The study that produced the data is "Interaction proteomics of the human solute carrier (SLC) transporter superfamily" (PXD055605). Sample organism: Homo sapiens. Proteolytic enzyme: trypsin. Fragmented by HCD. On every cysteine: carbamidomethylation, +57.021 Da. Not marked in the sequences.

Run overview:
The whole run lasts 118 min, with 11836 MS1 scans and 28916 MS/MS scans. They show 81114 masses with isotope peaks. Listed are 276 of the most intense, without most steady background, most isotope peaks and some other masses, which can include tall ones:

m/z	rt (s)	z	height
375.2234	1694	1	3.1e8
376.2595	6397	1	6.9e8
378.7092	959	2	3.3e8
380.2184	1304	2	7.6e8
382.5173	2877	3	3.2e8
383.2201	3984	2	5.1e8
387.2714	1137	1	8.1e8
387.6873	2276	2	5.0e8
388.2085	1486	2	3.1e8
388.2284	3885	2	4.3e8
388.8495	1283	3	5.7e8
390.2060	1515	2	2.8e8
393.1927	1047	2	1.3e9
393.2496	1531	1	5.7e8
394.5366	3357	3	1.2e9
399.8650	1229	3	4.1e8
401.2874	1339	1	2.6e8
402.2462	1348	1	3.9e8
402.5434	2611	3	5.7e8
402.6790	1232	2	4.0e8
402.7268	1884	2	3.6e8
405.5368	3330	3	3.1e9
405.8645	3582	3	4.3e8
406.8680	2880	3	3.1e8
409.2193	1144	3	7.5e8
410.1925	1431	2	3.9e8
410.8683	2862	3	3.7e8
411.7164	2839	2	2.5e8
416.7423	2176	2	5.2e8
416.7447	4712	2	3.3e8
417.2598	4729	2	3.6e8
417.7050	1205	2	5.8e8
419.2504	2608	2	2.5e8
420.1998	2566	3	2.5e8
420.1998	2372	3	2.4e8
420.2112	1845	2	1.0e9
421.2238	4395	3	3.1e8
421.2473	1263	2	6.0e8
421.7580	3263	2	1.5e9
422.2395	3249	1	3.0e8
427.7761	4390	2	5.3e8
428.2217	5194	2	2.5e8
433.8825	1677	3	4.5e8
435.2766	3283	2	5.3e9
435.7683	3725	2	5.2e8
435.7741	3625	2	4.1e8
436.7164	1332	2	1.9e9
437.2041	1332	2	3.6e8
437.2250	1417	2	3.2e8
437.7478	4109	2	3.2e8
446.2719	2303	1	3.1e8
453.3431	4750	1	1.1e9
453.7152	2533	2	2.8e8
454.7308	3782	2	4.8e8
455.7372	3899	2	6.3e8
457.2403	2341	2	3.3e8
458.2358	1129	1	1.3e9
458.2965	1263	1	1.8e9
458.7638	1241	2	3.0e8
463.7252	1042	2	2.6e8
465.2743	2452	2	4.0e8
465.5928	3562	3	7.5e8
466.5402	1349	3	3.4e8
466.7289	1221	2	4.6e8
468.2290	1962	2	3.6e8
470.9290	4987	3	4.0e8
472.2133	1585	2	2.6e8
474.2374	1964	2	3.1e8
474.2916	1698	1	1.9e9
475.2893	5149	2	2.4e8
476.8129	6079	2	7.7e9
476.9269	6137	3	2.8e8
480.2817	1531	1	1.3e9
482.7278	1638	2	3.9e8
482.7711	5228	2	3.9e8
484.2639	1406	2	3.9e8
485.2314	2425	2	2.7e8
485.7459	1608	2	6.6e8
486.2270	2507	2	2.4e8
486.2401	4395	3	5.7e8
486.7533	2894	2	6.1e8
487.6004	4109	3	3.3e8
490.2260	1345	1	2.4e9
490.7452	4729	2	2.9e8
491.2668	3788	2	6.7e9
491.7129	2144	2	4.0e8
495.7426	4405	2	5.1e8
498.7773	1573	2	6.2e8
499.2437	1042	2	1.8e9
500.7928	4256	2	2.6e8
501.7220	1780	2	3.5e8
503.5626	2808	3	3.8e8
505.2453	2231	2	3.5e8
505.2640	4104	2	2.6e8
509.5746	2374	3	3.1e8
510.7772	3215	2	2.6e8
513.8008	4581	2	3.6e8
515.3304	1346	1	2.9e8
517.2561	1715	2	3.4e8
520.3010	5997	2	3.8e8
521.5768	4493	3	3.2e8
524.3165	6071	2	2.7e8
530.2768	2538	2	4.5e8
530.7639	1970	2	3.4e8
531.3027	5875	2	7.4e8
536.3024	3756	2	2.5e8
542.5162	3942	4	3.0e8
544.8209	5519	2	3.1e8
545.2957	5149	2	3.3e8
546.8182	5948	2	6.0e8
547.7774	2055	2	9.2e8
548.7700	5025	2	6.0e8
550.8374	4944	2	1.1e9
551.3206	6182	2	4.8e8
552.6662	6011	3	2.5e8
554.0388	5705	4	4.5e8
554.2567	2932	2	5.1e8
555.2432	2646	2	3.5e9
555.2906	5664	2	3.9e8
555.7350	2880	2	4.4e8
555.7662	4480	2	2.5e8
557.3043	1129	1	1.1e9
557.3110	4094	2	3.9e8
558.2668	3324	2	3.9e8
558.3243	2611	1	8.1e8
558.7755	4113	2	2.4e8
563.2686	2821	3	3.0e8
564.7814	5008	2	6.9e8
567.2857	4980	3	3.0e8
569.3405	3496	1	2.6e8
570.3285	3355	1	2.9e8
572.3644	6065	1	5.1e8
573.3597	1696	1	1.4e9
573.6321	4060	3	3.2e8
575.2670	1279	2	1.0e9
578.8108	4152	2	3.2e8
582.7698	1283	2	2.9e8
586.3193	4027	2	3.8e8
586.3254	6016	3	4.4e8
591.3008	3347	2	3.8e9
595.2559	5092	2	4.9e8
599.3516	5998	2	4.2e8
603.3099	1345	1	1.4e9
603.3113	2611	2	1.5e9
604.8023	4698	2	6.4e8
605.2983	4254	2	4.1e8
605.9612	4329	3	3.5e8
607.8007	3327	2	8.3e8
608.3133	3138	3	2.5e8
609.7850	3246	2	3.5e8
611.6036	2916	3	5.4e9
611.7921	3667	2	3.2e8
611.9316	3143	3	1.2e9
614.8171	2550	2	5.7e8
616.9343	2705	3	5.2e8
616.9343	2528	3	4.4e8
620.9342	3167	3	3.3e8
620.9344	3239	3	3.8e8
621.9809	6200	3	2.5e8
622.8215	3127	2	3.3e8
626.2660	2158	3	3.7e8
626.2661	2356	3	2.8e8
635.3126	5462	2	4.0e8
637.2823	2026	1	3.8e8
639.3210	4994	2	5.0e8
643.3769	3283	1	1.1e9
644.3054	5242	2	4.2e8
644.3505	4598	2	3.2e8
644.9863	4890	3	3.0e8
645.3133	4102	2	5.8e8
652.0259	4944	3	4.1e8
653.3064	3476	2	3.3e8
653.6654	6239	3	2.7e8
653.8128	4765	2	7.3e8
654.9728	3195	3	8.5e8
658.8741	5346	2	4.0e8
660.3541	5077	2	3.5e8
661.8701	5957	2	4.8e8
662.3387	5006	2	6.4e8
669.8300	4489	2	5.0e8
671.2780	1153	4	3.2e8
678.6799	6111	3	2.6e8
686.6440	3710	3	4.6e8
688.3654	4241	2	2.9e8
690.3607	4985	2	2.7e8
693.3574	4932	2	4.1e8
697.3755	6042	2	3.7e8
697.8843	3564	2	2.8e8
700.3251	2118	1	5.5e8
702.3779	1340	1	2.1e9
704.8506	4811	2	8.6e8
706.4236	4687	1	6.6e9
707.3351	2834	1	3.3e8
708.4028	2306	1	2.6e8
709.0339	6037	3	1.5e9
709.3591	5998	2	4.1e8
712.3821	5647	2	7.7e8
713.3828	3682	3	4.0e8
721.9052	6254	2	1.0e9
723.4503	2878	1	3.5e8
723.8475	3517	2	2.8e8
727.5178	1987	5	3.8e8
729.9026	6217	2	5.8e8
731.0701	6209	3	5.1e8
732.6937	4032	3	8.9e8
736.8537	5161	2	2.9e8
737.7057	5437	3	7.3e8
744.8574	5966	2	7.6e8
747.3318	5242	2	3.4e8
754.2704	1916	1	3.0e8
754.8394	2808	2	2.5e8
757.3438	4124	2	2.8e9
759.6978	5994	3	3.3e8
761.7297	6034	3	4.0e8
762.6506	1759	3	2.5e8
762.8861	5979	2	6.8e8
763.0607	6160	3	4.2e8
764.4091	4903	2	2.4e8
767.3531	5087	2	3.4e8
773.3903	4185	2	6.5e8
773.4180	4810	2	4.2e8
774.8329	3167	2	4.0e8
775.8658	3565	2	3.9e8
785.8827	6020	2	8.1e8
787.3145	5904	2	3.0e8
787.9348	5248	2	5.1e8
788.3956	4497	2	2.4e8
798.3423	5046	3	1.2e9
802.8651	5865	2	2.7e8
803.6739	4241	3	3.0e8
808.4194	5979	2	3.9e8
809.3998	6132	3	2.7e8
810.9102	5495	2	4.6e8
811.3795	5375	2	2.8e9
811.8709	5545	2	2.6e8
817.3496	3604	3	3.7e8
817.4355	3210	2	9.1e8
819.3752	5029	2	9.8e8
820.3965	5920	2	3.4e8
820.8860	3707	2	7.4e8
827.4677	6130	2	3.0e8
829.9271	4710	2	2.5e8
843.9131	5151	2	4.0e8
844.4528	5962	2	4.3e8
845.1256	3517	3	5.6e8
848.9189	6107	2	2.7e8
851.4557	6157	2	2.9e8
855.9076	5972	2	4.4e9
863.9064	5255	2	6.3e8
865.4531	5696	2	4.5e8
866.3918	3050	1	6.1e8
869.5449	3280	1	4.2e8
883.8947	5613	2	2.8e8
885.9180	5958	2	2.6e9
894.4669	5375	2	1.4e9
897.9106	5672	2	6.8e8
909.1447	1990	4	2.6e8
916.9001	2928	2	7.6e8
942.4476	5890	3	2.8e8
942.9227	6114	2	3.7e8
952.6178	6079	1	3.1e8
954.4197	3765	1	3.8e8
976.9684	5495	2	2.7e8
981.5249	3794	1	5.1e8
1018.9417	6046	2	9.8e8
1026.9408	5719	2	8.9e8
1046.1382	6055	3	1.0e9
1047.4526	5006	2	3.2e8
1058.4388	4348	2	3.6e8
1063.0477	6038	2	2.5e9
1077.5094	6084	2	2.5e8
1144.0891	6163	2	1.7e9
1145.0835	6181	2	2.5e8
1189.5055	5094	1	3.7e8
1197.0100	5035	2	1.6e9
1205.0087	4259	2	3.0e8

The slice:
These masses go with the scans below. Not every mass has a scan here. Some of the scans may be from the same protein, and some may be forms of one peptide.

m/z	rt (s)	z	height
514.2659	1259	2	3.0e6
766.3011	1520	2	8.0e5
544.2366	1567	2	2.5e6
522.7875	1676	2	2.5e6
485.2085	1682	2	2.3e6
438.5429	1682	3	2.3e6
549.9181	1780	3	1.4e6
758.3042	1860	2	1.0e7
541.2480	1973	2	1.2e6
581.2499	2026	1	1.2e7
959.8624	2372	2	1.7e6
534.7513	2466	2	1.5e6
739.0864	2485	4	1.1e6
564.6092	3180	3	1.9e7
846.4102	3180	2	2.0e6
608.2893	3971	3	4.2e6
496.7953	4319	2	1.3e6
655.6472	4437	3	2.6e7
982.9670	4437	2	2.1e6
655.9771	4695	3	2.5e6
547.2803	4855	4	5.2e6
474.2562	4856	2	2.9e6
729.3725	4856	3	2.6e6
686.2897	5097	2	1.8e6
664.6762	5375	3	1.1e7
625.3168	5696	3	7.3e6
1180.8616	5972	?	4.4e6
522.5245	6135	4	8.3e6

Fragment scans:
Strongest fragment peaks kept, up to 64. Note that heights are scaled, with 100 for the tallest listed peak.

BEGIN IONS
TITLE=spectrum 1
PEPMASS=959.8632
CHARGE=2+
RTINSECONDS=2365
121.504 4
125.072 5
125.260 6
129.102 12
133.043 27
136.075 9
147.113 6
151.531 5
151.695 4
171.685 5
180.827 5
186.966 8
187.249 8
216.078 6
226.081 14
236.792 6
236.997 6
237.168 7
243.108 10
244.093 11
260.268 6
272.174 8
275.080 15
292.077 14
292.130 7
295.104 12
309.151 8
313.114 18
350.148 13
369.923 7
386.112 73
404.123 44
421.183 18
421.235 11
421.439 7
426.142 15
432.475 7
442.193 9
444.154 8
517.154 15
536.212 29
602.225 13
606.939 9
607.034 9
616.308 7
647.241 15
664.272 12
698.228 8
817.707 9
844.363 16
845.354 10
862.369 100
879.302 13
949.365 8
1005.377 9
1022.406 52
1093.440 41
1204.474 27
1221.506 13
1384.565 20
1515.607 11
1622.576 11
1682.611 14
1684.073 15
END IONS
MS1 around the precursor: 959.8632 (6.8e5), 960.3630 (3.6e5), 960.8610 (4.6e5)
Fragment annotation: 147.113 (y1 +K), 421.183 (y3 +CN), 536.212 (y4 +D), 664.272 (y5 +Q), 862.369 (y7 +PT), 1022.406 (y8 +C), 1093.440 (y9 +A), 1221.506 (y10 +Q), 1384.565 (y11 +Y), 1515.607 (y12 +M), 244.093 (b2 +EN), 404.123 (b3 +C), 698.228 (b5 +MY), 129.102 (y1-H2O), 647.241 (y5-NH3), 844.363 (y7-H2O), 845.354 (y7-NH3), 1005.377 (y8-NH3), 1204.474 (y10-NH3), 226.081 (b2-H2O), 386.112 (b3-H2O), 517.154 (b4-H2O), 275.080 (int(NC)), 292.077 (int(CM)), 292.130 (int(YQ)), 442.193 (int(PTQD)), 602.225 (int(PTQDC)), 133.043 (imm C(cam)), 136.075 (imm Y)
Assignment: ENCMYQACPTQDCNK (secure, 99%)

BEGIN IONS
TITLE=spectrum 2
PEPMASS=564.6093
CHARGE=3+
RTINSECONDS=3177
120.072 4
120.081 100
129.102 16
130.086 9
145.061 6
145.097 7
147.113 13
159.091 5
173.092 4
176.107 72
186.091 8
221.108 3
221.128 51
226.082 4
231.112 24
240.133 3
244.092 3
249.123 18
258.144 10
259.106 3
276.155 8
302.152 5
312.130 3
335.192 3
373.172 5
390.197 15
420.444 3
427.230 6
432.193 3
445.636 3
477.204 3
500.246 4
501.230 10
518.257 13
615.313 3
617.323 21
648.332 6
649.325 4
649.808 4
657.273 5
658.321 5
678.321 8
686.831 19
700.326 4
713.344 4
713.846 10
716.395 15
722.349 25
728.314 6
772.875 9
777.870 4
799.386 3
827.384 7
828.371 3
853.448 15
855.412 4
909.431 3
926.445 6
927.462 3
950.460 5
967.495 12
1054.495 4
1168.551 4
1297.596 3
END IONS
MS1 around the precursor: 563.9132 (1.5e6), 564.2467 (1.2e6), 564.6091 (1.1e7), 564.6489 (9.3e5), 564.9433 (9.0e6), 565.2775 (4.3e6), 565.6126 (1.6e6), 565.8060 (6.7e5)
Fragment annotation: 147.113 (y1 +K), 276.155 (y2 +E), 390.197 (y3 +N), 518.257 (y4 +Q), 617.323 (y5 +V), 716.395 (y6 +V), 853.448 (y7 +H), 427.230 (y7++), 967.495 (y8 +N), 658.321 (y11++ +SNF), 686.831 (y12++ +G), 722.349 (y13++ +A), 772.875 (y14++ +T), 249.123 (b2 +FT), 129.102 (y1-H2O), 130.086 (y1-NH3), 258.144 (y2-H2O), 373.172 (y3-NH3), 500.246 (y4-H2O), 501.230 (y4-NH3), 950.460 (y8-NH3), 649.808 (y11-NH3++), 678.321 (y12-NH3++), 713.344 (y13-H2O++), 231.112 (b2-H2O), 302.152 (b3-H2O), 700.326 (b13-NH3++), 221.128 (a2), 145.061 (int(GS)), 145.097 (int(TA-CO)), 173.092 (int(TA)), 226.082 (int(NE-H2O)), 244.092 (int(NE)), 259.106 (int(GSN)), 120.081 (imm F)
Assignment: FTAGSNFNHVVQNEK (secure, 99%)

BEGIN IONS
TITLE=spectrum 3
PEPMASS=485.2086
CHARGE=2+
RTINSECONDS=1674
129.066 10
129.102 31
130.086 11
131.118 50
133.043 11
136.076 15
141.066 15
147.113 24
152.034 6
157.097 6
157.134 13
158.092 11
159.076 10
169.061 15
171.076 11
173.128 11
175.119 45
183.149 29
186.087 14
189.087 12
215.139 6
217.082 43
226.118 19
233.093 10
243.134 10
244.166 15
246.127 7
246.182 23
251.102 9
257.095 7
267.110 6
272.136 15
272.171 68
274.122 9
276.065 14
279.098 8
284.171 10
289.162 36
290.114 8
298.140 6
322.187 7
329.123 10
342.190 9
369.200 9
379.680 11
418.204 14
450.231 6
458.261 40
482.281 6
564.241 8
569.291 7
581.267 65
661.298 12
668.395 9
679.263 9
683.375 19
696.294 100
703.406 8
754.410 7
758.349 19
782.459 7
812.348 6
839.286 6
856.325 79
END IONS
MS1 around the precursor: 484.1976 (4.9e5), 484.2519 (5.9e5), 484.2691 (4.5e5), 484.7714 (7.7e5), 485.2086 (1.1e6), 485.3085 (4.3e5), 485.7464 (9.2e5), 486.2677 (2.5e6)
Fragment annotation: 175.119 (y1 +R), 289.162 (y2 +N), 418.204 (y3 +E), 581.267 (y4 +Y), 696.294 (y5 +D), 856.325 (y6 +C), 274.122 (b2 +LC), 158.092 (y1-NH3), 272.136 (y2-NH3), 564.241 (y4-NH3), 679.263 (y5-NH3), 246.127 (a2), 133.043 (imm C(cam)), 136.076 (imm Y)
Assignment: LCDYENR (secure, 99%)

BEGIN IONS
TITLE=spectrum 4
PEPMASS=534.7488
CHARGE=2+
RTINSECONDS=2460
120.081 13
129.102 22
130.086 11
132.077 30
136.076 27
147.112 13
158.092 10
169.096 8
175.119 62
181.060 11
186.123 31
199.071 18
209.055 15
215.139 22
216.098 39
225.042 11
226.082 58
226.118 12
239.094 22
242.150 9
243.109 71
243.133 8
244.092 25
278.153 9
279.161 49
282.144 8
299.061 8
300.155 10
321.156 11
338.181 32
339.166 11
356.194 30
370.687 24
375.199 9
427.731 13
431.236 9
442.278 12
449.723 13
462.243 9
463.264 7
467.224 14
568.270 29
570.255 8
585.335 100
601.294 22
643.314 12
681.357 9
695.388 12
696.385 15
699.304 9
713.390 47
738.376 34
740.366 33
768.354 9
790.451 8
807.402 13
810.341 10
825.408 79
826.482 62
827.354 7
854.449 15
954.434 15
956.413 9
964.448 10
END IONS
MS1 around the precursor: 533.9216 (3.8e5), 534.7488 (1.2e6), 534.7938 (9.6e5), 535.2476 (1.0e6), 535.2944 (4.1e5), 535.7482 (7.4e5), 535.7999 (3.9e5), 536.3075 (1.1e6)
Fragment annotation: 175.119 (y1 +R), 338.181 (y2 +Y), 467.224 (y3 +E), 568.270 (y4 +T), 681.357 (y5 +L), 738.376 (y6 +G), 825.408 (y7 +S), 244.092 (b2 +NE), 158.092 (y1-NH3), 321.156 (y2-NH3), 807.402 (y7-H2O), 226.082 (b2-H2O), 216.098 (a2), 136.076 (imm Y)
Assignment: NESGLTEYR (secure, 99%)

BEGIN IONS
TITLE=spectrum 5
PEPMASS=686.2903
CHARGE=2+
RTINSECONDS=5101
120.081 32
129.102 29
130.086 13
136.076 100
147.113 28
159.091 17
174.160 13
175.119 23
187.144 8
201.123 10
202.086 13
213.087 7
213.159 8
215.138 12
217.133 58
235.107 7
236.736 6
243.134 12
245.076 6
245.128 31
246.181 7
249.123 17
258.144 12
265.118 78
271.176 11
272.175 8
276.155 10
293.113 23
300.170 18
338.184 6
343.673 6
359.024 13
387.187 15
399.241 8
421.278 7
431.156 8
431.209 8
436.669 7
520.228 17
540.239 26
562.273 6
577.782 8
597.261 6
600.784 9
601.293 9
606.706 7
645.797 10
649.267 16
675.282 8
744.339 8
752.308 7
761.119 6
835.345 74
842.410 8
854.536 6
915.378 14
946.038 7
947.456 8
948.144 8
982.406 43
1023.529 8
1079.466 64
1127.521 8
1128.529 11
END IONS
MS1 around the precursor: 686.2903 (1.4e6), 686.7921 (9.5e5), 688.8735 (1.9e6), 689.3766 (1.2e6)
Fragment annotation: 147.113 (y1 +K), 276.155 (y2 +E), 520.228 (y4 +DE), 649.267 (y5 +E), 835.345 (y6 +W), 982.406 (y7 +F), 1079.466 (y8 +P), 540.239 (y8++), 293.113 (b2 +YE), 129.102 (y1-H2O), 130.086 (y1-NH3), 258.144 (y2-H2O), 387.187 (y3-H2O), 265.118 (a2), 217.133 (int(PF-CO)), 245.076 (int(ED)), 245.128 (int(PF)), 431.156 (int(WED)), 431.209 (int(PFW)), 120.081 (imm F), 136.076 (imm Y), 159.091 (imm W)
Assignment: YEPFWEDEEK (secure, 99%)

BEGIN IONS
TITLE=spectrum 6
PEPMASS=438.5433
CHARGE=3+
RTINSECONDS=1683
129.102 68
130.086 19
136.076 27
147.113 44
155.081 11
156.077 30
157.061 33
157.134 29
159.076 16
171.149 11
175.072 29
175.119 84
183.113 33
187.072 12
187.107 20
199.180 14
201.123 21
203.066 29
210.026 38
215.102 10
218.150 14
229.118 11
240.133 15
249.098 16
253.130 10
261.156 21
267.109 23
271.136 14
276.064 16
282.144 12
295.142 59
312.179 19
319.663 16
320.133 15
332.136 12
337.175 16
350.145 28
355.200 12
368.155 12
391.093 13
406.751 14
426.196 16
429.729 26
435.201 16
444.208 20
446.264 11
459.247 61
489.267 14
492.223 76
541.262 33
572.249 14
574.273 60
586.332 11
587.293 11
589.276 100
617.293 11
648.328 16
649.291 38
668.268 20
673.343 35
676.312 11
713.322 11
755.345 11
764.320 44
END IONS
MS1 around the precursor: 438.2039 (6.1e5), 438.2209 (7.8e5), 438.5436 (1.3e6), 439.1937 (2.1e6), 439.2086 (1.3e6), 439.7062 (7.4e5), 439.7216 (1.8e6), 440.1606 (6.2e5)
Fragment annotation: 175.119 (y1 +R), 435.201 (y3 +ME), 492.223 (y4 +G), 589.276 (y5 +P), 295.142 (y5++), 676.312 (y6 +S), 187.072 (b2 +GE), 444.208 (b4 +KE), 541.262 (b5 +P), 271.136 (b5++), 319.663 (b6++ +P), 572.249 (y5-NH3), 755.345 (y7-H2O), 426.196 (b4-H2O), 159.076 (a2), 282.144 (int(PPS)), 355.200 (int(KEP))
Assignment: GEKEPPSPGMER (secure, 99%)

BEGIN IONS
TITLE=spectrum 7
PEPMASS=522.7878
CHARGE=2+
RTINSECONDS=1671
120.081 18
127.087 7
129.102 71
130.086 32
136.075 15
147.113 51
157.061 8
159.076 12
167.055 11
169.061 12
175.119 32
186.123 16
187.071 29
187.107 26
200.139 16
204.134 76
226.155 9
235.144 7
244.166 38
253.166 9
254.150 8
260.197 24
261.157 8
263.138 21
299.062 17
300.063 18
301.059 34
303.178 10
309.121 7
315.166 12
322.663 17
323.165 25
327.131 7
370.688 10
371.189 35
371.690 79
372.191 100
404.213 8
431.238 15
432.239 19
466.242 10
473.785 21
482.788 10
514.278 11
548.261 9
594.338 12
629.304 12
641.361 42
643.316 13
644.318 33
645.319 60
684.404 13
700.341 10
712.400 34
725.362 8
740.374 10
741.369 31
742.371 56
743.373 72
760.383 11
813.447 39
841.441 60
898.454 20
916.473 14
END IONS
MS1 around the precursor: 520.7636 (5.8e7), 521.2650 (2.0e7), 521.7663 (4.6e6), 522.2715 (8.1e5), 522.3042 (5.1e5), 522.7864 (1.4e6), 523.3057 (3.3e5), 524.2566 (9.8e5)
Fragment annotation: 147.113 (y1 +K), 204.134 (y2 +G), 404.213 (y4 +AE), 466.242 (y8++), 641.361 (b5), 712.400 (b6 +A), 841.441 (b7 +E), 898.454 (b8 +G), 129.102 (y1-H2O), 130.086 (y1-NH3), 186.123 (y2-H2O), 187.107 (y2-NH3), 315.166 (y3-H2O), 253.166 (b2-NH3), 684.404 (a6), 813.447 (a7), 514.278 (parent-NH3++)
Assignment: IRELEAEGK (secure, 99%)

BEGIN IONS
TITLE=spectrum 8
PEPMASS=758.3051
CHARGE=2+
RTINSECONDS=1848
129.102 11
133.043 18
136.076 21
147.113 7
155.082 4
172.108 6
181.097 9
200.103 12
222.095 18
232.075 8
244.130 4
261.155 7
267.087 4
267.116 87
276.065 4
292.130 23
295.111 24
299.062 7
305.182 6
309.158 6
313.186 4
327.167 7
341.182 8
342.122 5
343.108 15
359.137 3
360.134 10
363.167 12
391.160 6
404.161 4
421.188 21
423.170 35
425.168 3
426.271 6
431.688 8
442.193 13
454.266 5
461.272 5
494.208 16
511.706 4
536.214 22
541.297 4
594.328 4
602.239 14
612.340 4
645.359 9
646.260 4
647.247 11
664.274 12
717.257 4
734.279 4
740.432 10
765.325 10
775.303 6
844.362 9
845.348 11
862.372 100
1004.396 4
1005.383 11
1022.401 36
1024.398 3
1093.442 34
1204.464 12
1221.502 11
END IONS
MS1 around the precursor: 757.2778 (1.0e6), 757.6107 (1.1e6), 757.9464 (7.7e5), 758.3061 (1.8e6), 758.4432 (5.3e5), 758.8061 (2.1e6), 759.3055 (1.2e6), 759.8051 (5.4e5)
Compared with scan 1, this peptide measures about 403.12 Da lighter. Shared peaks include scan 1's y1, y3, y4, y5, y7, y8, y9 and y10. Shifted by that mass: scan 1's b5 to 295.111 (b2 here).
Fragment annotation: 147.113 (y1 +K), 261.155 (y2 +N), 421.188 (y3 +C), 536.214 (y4 +D), 664.274 (y5 +Q), 765.325 (y6 +T), 862.372 (y7 +P), 431.688 (y7++), 1022.401 (y8 +C), 511.706 (y8++), 1093.442 (y9 +A), 1221.502 (y10 +Q), 295.111 (b2 +MY), 423.170 (b3 +Q), 494.208 (b4 +A), 129.102 (y1-H2O), 244.130 (y2-NH3), 404.161 (y3-NH3), 646.260 (y5-H2O), 647.247 (y5-NH3), 844.362 (y7-H2O), 845.348 (y7-NH3), 1004.396 (y8-H2O), 1005.383 (y8-NH3), 1204.464 (y10-NH3), 267.116 (a2), 172.108 (int(QA-CO)), 200.103 (int(QA)), 232.075 (int(AC)), 276.065 (int(DC)), 292.130 (int(YQ)), 309.158 (int(PTQ-H2O)), 327.167 (int(PTQ)), 359.137 (int(CPT)), 360.134 (int(QAC)), 363.167 (int(YQA)), 442.193 (int(PTQD)), 133.043 (imm C(cam)), 136.076 (imm Y)
Assignment: MYQACPTQDCNK (secure, 99%)

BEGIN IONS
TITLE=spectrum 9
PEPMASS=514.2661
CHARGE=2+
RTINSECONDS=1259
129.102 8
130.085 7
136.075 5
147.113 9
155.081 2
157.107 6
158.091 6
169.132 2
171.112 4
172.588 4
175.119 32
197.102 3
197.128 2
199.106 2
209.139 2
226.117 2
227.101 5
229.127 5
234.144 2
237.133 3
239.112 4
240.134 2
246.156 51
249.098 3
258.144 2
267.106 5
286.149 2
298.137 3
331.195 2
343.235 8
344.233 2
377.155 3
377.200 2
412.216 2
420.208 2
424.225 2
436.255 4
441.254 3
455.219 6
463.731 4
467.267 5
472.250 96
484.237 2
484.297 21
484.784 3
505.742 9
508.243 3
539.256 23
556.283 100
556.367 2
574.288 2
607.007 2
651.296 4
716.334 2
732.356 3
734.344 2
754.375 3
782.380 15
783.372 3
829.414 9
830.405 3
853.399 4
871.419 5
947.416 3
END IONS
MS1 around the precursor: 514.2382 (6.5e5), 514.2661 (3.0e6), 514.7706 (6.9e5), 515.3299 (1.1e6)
Fragment annotation: 175.119 (y1 +R), 246.156 (y2 +A), 472.250 (y4 +PE), 871.419 (y9), 441.254 (b5), 556.283 (b6 +D), 782.380 (b8 +PE), 157.107 (y1-H2O), 158.091 (y1-NH3), 229.127 (y2-NH3), 455.219 (y4-NH3), 197.102 (b2-NH3), 424.225 (b5-NH3), 539.256 (b6-NH3), 199.106 (int(PE-CO)), 227.101 (int(PE)), 298.137 (int(PEA))
Assignment: RGVGADPEAR (secure, 98%)

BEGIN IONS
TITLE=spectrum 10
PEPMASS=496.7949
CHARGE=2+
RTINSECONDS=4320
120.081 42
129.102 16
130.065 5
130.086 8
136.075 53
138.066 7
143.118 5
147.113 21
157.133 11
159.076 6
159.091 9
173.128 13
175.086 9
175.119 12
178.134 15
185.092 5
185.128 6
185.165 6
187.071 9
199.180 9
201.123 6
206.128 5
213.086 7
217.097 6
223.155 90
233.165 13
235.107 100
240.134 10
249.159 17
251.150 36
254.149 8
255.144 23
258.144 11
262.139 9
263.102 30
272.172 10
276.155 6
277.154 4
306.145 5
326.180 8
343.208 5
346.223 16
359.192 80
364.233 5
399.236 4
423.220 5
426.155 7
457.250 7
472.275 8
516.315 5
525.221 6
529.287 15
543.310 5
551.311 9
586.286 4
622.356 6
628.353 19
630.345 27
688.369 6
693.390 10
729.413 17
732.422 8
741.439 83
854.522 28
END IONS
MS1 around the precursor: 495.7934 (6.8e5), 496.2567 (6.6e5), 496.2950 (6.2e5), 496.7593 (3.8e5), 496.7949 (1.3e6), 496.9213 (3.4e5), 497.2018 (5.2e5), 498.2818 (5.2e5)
Fragment annotation: 175.119 (y1 +R), 272.172 (y2 +P), 343.208 (y3 +A), 529.287 (y4 +W), 628.353 (y5 +V), 741.439 (y6 +L), 854.522 (y7 +I), 251.150 (b2 +HI), 364.233 (b3 +L), 255.144 (y2-NH3), 326.180 (y3-NH3), 346.223 (b3-H2O), 223.155 (a2), 399.236 (int(LVW)), 159.091 (imm W)
Assignment: HILVWAPR with an M+1 precursor (secure, 99%)

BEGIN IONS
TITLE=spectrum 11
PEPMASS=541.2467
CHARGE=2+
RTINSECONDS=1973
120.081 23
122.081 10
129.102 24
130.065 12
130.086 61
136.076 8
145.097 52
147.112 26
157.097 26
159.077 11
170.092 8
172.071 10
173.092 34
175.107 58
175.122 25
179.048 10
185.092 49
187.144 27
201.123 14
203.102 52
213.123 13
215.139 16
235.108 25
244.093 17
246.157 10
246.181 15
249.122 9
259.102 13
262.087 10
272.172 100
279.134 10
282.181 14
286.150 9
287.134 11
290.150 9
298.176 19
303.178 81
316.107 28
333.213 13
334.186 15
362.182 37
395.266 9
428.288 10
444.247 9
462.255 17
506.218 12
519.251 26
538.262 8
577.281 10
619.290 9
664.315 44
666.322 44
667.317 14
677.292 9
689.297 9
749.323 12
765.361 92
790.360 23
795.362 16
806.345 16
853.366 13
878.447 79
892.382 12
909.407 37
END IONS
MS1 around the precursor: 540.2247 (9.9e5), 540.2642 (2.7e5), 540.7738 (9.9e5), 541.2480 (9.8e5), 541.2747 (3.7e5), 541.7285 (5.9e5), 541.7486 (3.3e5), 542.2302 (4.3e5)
Fragment annotation: 175.122 (y1 +R), 303.178 (y2 +Q), 519.251 (y4 +TD), 666.322 (y5 +F), 795.362 (y6 +E), 909.407 (y7 +N), 173.092 (b2 +TA), 287.134 (b3 +N), 286.150 (y2-NH3), 892.382 (y7-NH3), 145.097 (a2), 120.081 (imm F)
Assignment: TANEFTDQR (secure, 99%)

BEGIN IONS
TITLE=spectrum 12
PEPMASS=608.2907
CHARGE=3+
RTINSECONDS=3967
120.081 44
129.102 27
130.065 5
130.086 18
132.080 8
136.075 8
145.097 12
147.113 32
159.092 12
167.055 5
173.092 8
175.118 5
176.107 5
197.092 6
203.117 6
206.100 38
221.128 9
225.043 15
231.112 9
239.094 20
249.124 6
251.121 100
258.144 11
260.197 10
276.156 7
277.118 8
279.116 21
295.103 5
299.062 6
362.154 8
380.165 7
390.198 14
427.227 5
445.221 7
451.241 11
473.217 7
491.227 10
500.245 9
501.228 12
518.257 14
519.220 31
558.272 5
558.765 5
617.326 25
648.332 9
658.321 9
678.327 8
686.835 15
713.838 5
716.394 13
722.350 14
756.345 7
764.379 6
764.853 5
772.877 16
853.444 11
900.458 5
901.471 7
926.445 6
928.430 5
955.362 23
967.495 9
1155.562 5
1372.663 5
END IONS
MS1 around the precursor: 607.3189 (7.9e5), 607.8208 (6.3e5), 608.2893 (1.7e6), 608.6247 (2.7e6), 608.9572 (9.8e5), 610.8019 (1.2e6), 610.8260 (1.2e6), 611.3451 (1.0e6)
Compared with scan 2, the neutral mass is about 131.04 Da heavier. Shared peaks include that scan's y6, y7, y7++, y8, y11++, y12++, y13++ and y14++. Moved by the same mass: scan 2's b2 to 380.165 (b3 here).
Fragment annotation: 147.113 (y1 +K), 276.156 (y2 +E), 390.198 (y3 +N), 518.257 (y4 +Q), 617.326 (y5 +V), 716.394 (y6 +V), 853.444 (y7 +H), 427.227 (y7++), 967.495 (y8 +N), 658.321 (y11++ +SNF), 1372.663 (y12 +G), 686.835 (y12++), 722.350 (y13++ +A), 772.877 (y14++ +T), 279.116 (b2 +MF), 380.165 (b3 +T), 129.102 (y1-H2O), 130.086 (y1-NH3), 258.144 (y2-H2O), 500.245 (y4-H2O), 501.228 (y4-NH3), 678.327 (y12-NH3++), 713.838 (y13-NH3++), 362.154 (b3-H2O), 251.121 (a2), 145.097 (int(TA-CO)), 173.092 (int(TA)), 221.128 (int(FT-CO)), 231.112 (int(FT-H2O)), 249.124 (int(FT)), 120.081 (imm F)
Assignment: MFTAGSNFNHVVQNEK (secure, 99%)

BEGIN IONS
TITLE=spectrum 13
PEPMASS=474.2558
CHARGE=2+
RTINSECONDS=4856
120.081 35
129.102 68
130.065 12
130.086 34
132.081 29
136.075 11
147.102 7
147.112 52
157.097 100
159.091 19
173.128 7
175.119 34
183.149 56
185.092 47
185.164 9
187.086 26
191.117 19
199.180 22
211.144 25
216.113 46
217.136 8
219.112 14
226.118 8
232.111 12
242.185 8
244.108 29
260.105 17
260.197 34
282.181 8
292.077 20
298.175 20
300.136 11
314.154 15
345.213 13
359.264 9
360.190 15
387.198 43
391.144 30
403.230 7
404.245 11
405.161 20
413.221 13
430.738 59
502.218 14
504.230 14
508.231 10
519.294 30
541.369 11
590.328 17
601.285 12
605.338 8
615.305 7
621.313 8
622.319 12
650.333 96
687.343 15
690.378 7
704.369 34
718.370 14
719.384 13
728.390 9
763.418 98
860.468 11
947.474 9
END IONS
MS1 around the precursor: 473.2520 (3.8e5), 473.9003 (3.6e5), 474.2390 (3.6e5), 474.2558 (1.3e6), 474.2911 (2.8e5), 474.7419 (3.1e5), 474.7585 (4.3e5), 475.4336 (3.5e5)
Fragment annotation: 147.112 (y1 +K), 260.197 (y2 +L), 359.264 (y3 +V), 519.294 (y4 +C), 650.333 (y5 +M), 763.418 (y6 +L), 860.468 (y7 +P), 430.738 (y7++), 185.092 (b2 +SP), 298.175 (b3 +L), 129.102 (y1-H2O), 130.086 (y1-NH3), 242.185 (y2-H2O), 157.097 (a2), 391.144 (int(MCV)), 405.161 (int(LMC)), 504.230 (int(LMCV)), 601.285 (int(PLMCV))
Assignment: SPLMCVLK (secure, 99%)

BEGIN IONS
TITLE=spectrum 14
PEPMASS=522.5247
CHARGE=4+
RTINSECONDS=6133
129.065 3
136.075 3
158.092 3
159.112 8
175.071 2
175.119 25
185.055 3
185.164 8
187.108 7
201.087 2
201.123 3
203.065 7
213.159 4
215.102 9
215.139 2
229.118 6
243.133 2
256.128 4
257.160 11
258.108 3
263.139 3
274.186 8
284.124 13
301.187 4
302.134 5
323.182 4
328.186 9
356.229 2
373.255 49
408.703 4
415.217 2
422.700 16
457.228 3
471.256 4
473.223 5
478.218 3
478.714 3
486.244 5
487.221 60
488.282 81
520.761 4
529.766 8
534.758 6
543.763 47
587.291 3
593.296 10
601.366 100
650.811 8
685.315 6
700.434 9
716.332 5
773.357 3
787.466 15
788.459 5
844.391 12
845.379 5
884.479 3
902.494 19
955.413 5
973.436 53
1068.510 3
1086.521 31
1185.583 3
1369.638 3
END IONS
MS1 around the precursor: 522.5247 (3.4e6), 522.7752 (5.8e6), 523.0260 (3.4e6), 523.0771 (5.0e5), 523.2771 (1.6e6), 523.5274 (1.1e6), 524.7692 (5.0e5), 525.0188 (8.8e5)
Fragment annotation: 175.119 (y1 +R), 787.466 (y7), 902.494 (y8 +D), 203.065 (b2 +SD), 844.391 (b8), 422.700 (b8++), 973.436 (b9 +E), 487.221 (b9++), 1185.583 (b11 +VL), 593.296 (b11++), 650.811 (b12++ +D), 158.092 (y1-NH3), 884.479 (y8-H2O), 185.055 (b2-H2O), 955.413 (b9-H2O), 478.218 (b9-H2O++), 478.714 (b9-NH3++), 175.071 (a2)
Assignment: SDLE(+14.02)AKEGEVLDELSLLGR (outside chance, 15%); or SDLEAKE(+14.02)GEVLDELSLLGR (outside chance, 15%); or another sequence or form (favoured, 70%)

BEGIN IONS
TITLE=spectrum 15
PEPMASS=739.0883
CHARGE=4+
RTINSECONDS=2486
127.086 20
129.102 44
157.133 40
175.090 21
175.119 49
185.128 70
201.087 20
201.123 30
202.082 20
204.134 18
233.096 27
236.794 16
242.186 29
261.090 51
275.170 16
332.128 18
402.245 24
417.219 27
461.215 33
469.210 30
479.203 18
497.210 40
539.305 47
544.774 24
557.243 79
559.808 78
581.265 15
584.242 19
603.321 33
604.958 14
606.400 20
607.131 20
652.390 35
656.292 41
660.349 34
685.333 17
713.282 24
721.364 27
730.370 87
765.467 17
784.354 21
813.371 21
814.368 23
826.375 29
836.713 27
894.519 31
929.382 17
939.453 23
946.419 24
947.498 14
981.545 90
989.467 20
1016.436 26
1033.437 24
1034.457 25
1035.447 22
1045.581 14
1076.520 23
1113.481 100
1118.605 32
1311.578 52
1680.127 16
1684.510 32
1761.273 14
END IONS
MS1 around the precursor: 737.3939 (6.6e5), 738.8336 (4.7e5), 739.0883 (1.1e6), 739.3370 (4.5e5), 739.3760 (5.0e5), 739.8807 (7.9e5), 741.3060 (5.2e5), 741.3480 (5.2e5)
Fragment annotation: 175.119 (y1 +R), 417.219 (y3 +NQ), 685.333 (y5 +MH), 814.368 (y6 +E), 929.382 (y7 +D), 1016.436 (y8 +S), 1113.481 (y9 +P), 557.243 (y9++), 1311.578 (y11 +PT), 656.292 (y11++), 813.371 (y14++ +AKD), 946.419 (y16++ +HE), 836.713 (y23+++), 185.128 (b2 +IA), 157.133 (a2), 332.128 (int(AME))
Assignment: IAMEASTNSGVHEAKDPTPSDEMHNQR with an M+1 precursor (probable, 90%)

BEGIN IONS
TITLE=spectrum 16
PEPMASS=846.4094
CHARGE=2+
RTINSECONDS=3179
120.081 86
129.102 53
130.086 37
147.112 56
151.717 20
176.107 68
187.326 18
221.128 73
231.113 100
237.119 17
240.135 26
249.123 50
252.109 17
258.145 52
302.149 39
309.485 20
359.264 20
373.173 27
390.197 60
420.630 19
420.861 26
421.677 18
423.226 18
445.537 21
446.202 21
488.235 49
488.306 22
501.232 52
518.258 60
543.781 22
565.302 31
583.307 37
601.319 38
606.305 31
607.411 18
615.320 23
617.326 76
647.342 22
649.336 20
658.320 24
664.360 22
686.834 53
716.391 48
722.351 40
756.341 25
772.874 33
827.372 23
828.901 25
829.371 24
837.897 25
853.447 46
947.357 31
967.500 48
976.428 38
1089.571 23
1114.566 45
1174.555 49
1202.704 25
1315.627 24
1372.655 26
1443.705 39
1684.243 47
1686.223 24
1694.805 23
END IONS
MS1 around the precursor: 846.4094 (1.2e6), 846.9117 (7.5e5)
Same neutral mass as scan 2, at another charge and at about the same time. Recurring here: that scan's y5, y6, y7, y8, y11++, y12++, y13++ and y14++.
Fragment annotation: 147.112 (y1 +K), 390.197 (y3 +NE), 518.258 (y4 +Q), 617.326 (y5 +V), 716.391 (y6 +V), 853.447 (y7 +H), 967.500 (y8 +N), 1114.566 (y9 +F), 1315.627 (y11 +SN), 658.320 (y11++), 1372.655 (y12 +G), 686.834 (y12++), 1443.705 (y13 +A), 722.351 (y13++), 772.874 (y14++ +T), 249.123 (b2 +FT), 976.428 (b9), 1174.555 (b11 +VV), 129.102 (y1-H2O), 130.086 (y1-NH3), 258.145 (y2-H2O), 373.173 (y3-NH3), 501.232 (y4-NH3), 231.113 (b2-H2O), 302.149 (b3-H2O), 446.202 (b5-H2O), 221.128 (a2), 837.897 (parent-NH3++), 252.109 (int(NH)), 120.081 (imm F)
Assignment: FTAGSNFNHVVQNEK (secure, 99%)

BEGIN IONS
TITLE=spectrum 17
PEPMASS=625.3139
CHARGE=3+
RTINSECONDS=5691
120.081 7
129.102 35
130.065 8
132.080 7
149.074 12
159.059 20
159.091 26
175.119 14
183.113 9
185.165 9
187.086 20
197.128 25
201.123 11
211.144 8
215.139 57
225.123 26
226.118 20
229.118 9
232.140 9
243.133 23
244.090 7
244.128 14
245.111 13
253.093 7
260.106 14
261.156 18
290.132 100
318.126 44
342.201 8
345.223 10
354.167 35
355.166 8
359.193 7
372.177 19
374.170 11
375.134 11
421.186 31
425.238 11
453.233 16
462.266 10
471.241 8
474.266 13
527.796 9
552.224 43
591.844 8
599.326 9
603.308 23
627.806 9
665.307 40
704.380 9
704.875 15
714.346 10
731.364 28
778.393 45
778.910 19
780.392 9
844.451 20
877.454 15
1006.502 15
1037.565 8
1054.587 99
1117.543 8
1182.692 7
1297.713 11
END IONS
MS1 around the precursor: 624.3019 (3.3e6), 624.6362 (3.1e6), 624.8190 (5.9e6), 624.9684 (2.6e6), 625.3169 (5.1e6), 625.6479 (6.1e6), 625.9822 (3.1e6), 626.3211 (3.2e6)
Fragment annotation: 175.119 (y1 +R), 232.140 (y2 +G), 345.223 (y3 +L), 474.266 (y4 +E), 603.308 (y5 +E), 731.364 (y6 +Q), 844.451 (y7 +L), 1054.587 (y9 +PL), 527.796 (y9++), 1182.692 (y10 +K), 591.844 (y10++), 1297.713 (y11 +D), 778.910 (y13++ +MQ), 318.126 (b2 +MW), 714.346 (y6-NH3), 1037.565 (y9-NH3), 704.380 (y12-H2O++), 704.875 (y12-NH3++), 627.806 (b10-NH3++), 290.132 (a2), 354.167 (int(EEL-H2O)), 372.177 (int(EEL)), 375.134 (int(MQD)), 159.091 (imm W)
Assignment: MWMQDKPLLQEELGR (secure, 99%)

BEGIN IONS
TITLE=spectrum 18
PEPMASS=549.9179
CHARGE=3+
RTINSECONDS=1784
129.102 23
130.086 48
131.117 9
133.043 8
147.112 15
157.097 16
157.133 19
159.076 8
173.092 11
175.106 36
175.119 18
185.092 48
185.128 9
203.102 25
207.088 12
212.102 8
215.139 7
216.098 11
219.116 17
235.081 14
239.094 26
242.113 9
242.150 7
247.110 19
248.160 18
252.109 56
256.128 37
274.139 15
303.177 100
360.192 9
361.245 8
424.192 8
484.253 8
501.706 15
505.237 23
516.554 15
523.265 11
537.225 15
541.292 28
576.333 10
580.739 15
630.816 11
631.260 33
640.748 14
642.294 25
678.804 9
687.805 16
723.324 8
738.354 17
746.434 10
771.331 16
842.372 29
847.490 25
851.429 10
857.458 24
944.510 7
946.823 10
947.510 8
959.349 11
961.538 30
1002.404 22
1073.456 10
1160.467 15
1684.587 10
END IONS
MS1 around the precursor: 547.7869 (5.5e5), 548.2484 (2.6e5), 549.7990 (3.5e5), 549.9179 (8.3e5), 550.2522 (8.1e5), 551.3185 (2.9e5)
Fragment annotation: 175.119 (y1 +R), 303.177 (y2 +Q), 505.237 (y4 +SD), 642.294 (y5 +H), 771.331 (y6 +E), 842.372 (y7 +A), 1002.404 (y8 +C), 501.706 (y8++), 537.225 (y9++ +A), 1160.467 (y10 +S), 580.739 (y10++), 631.260 (y11++ +T), 687.805 (y12++ +L), 723.324 (y13++ +A), 203.102 (b2 +TT), 274.139 (b3 +A), 678.804 (y12-H2O++), 185.092 (b2-H2O), 256.128 (b3-H2O), 175.106 (a2), 157.133 (int(AL-CO)), 159.076 (int(SA)), 173.092 (int(TA)), 185.128 (int(AL)), 215.139 (int(LT)), 133.043 (imm C(cam))
Assignment: TTALTSACAEHSDQR (secure, 99%)
Another precursor seems to contribute: HNTAVSQLTK/2 at m/z 549.80, with 147.112 (y1), 248.160 (y2), 252.109 (b2), 361.245 (y3), 424.192 (b4), 523.265 (b5), 576.333 (y5), 738.354 (b7), 746.434 (y7), 847.490 (y8), 851.429 (b8)

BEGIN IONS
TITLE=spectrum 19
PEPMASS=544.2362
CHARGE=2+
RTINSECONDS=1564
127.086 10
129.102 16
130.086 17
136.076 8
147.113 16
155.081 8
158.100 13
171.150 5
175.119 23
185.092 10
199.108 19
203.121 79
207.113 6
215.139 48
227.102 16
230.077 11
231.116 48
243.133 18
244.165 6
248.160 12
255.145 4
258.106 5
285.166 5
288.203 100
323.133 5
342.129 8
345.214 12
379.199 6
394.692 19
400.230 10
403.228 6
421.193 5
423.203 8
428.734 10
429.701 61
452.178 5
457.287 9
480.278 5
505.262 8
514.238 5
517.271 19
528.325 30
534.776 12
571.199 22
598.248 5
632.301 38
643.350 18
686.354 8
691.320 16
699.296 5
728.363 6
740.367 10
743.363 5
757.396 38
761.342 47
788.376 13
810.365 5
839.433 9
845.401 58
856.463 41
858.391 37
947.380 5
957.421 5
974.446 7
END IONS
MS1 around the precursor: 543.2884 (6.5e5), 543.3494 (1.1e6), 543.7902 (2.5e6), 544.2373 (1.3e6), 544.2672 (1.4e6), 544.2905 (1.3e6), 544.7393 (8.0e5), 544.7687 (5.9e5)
Fragment annotation: 175.119 (y1 +R), 288.203 (y2 +I), 403.228 (y3 +D), 517.271 (y4 +N), 632.301 (y5 +D), 761.342 (y6 +E), 858.391 (y7 +P), 429.701 (y7++), 230.077 (b3 +GGD), 571.199 (b6 +PED), 421.193 (y7-NH3++), 342.129 (int(DPE))
Assignment: GGDPEDNDIR (secure, 99%)

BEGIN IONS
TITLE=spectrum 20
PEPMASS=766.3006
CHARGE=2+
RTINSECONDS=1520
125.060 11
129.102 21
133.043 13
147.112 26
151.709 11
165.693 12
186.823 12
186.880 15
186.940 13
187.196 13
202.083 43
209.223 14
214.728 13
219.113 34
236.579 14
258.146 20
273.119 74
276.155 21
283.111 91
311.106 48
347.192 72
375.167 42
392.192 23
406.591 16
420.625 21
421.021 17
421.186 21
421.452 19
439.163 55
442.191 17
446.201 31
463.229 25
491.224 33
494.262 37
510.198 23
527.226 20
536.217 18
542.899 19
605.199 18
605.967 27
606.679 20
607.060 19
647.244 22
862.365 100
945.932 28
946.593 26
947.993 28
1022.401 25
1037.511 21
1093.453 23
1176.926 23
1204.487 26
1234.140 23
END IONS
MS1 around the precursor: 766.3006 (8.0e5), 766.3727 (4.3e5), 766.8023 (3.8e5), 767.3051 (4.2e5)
Compared with scan 8, this peptide measures about 15.99 Da heavier. Shared peaks include that scan's y1, y3, y4, y7, y8 and y9. Moved by the same mass: scan 8's b2 to 311.106, b3 to 439.163, b4 to 510.198.
Fragment annotation: 147.112 (y1 +K), 421.186 (y3 +CN), 536.217 (y4 +D), 862.365 (y7 +PTQ), 1022.401 (y8 +C), 1093.453 (y9 +A), 311.106 (b2 +M(+15.99)Y), 439.163 (b3 +Q), 510.198 (b4 +A), 129.102 (y1-H2O), 647.244 (y5-NH3), 375.167 (b3-CH4SO), 446.201 (b4-CH4SO), 283.111 (a2), 442.191 (int(PTQD)), 133.043 (imm C(cam))
Assignment: M(+15.99)YQACPTQDCNK (secure, 99%)

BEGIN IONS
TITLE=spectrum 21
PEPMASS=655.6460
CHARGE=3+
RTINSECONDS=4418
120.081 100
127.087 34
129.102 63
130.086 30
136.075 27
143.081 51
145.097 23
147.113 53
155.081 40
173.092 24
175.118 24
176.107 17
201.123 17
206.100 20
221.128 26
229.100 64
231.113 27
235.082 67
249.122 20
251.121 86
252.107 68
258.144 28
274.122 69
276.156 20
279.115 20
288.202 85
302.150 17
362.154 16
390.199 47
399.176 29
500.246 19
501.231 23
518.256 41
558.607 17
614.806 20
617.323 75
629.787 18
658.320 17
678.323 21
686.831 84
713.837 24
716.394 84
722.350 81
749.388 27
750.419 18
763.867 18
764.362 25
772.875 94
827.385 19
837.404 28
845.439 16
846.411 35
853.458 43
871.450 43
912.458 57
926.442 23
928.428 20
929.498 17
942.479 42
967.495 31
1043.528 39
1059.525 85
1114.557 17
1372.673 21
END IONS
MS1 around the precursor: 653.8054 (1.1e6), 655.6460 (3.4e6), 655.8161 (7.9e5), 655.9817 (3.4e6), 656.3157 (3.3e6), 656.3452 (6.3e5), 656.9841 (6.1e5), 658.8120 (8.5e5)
Against scan 12, this peptide measures about 142.07 Da heavier. The peaks in common include that scan's y6, y7, y8, y11++, y12, y12++, y13++ and y14++.
Fragment annotation: 147.113 (y1 +K), 276.156 (y2 +E), 390.199 (y3 +N), 518.256 (y4 +Q), 617.323 (y5 +V), 716.394 (y6 +V), 853.458 (y7 +H), 967.495 (y8 +N), 1114.557 (y9 +F), 614.806 (y10++ +N), 658.320 (y11++ +S), 1372.673 (y12 +G), 686.831 (y12++), 722.350 (y13++ +A), 772.875 (y14++ +T), 846.411 (y15++ +F), 143.081 (b2 +AA), 274.122 (b3 +M), 129.102 (y1-H2O), 130.086 (y1-NH3), 258.144 (y2-H2O), 500.246 (y4-H2O), 501.231 (y4-NH3), 251.121 (y4-NH3++), 678.323 (y12-NH3++), 713.837 (y13-NH3++), 763.867 (y14-H2O++), 764.362 (y14-NH3++), 837.404 (y15-H2O++), 145.097 (int(TA-CO)), 155.081 (int(TA-H2O)), 173.092 (int(TA)), 221.128 (int(FT-CO)), 231.113 (int(FT-H2O)), 249.122 (int(FT)), 252.107 (int(NH)), 279.115 (int(MF)), 399.176 (int(FNH)), 120.081 (imm F)
Assignment: AAMFTAGSNFNHVVQNEK (secure, 99%)

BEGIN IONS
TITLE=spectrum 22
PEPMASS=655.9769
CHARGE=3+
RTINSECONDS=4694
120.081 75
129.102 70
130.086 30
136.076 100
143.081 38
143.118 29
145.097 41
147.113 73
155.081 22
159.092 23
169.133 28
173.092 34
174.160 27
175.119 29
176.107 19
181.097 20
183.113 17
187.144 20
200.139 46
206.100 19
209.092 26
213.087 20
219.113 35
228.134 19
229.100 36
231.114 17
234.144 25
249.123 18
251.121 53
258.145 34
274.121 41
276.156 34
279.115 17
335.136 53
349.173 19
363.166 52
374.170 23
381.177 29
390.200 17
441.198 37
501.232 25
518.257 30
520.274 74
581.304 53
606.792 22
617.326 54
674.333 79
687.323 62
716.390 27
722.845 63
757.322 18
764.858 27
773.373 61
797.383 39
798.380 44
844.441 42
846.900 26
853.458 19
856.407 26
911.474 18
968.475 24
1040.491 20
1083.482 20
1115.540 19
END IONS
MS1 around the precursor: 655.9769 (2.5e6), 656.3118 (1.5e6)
Compared with scan 21, this peptide measures about 0.99 Da heavier. Recurring here: that scan's b3, y1, y2, y3, y4, y5, y6 and y7. Moved by the same mass, divided by the ion's charge: that scan's y8 to 968.475, y9 to 1115.540, y12++ to 687.323, y13++ to 722.845, y14++ to 773.373.
Fragment annotation: 147.113 (y1 +K), 276.156 (y2 +E), 390.200 (y3 +N), 518.257 (y4 +Q), 617.326 (y5 +V), 716.390 (y6 +V), 853.458 (y7 +H), 968.475 (y8 +N(+0.98)), 1115.540 (y9 +F), 687.323 (y12++ +GSN), 722.845 (y13++ +A), 773.373 (y14++ +T), 846.900 (y15++ +F), 143.081 (b2 +AA), 274.121 (b3 +M), 129.102 (y1-H2O), 130.086 (y1-NH3), 258.145 (y2-H2O), 501.232 (y4-NH3), 251.121 (y4-NH3++), 606.792 (y10-NH3++), 764.858 (y14-NH3++), 120.081 (imm F)
Assignment: AAMFTAGSNFN(+0.98)HVVQNEK (secure, 98%)

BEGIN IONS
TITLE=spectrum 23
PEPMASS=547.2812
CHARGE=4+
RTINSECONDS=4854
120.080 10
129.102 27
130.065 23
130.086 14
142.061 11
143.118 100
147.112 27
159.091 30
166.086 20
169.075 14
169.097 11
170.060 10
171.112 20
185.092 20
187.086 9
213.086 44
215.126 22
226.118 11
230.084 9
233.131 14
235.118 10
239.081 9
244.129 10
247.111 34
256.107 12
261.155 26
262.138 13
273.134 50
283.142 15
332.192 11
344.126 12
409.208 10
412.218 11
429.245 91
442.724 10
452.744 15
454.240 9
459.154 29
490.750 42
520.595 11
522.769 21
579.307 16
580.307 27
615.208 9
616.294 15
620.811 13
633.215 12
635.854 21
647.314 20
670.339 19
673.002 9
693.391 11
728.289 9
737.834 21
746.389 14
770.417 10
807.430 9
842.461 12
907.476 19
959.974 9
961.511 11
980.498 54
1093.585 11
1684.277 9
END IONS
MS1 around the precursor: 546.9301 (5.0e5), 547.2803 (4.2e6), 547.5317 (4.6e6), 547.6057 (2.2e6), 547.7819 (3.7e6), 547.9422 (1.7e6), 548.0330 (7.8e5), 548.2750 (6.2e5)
Fragment annotation: 147.112 (y1 +K), 261.155 (y2 +N), 332.192 (y3 +A), 429.245 (y4 +P), 215.126 (y4++), 770.417 (y8), 907.476 (y9 +H), 454.240 (y9++), 522.769 (y10++ +H), 579.307 (y11++ +I), 635.854 (y12++ +L), 959.974 (y18++), 171.112 (b2 +GL), 129.102 (y1-H2O), 130.086 (y1-NH3), 244.129 (y2-NH3), 412.218 (y4-NH3), 143.118 (a2), 344.126 (int(PDM)), 459.154 (int(PDMD)), 633.215 (int(PDMDSS))
Assignment: GLPDMDSSILIHHNGGIPANK (secure, 99%)

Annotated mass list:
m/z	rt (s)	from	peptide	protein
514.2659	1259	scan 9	RGVGADPEAR	RRP1
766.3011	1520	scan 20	M(+15.99)YQACPTQDCNK	RPA1
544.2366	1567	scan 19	GGDPEDNDIR	MAN1A2
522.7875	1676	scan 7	IRELEAEGK	MACO1
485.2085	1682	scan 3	LCDYENR	CLCN5
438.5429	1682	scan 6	GEKEPPSPGMER	RRP1
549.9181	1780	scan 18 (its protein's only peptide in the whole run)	TTALTSACAEHSDQR	PCSK6 (rests on one peptide)
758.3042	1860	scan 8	MYQACPTQDCNK	RPA1
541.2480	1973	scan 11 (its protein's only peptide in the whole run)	TANEFTDQR	PCNX1 (rests on one peptide)
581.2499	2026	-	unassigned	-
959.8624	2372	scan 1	ENCMYQACPTQDCNK	RPA1
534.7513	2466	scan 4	NESGLTEYR	F2R
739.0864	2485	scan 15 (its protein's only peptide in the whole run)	IAMEASTNSGVHEAKDPTPSDEMHNQR with an M+1 precursor	PCNX1 (rests on one peptide)
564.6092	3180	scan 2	FTAGSNFNHVVQNEK	ICMT
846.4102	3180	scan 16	FTAGSNFNHVVQNEK	ICMT
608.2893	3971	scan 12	MFTAGSNFNHVVQNEK	ICMT
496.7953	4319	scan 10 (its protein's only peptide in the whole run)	HILVWAPR with an M+1 precursor	C22orf39 (rests on one peptide)
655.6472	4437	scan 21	AAMFTAGSNFNHVVQNEK	ICMT
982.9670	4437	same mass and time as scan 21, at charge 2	AAMFTAGSNFNHVVQNEK	ICMT
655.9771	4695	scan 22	AAMFTAGSNFN(+0.98)HVVQNEK	ICMT
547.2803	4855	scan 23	GLPDMDSSILIHHNGGIPANK	MACO1
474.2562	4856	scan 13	SPLMCVLK	SMPD2
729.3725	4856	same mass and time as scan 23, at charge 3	GLPDMDSSILIHHNGGIPANK	MACO1
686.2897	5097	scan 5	YEPFWEDEEK	F2R
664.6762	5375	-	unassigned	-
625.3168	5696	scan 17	MWMQDKPLLQEELGR	RRP1
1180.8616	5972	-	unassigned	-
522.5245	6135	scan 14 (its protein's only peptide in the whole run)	SDLE(+14.02)AKEGEVLDELSLLGR (only a guess)	PCNX1, if the peptide is right (rests on one peptide)

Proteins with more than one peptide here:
- Scans 1, 8 and 20: 2 peptides of Replication protein A 70 kDa DNA-binding subunit (RPA1, P27694). These scans cover residues 474-488 of its 616 residues.
- Scans 2, 12, 16, 21 and 22: 3 peptides of Protein-S-isoprenylcysteine O-methyltransferase (ICMT, O60725). These scans cover residues 176-193 of its 284 residues.
- Scans 4 and 5: 2 peptides of Proteinase-activated receptor 1 (F2R, P25116). These scans cover residues 52-70 of its 425 residues.
- Scans 6, 9 and 17: 3 peptides of Ribosomal RNA processing protein 1 homolog A (RRP1, P56182). These scans cover residues 63-77, 377-388 and 394-403 of its 461 residues.
- Scans 7 and 23: 2 peptides of Macoilin (MACO1, Q8N5G2). These scans cover residues 221-241 and 510-518 of its 664 residues.
- Scans 11 and 15: 2 peptides of Pecanex-like protein 1 (PCNX1, Q96RV3). These scans cover residues 94-102 and 454-480 of its 2341 residues. Scan 14 may belong here too.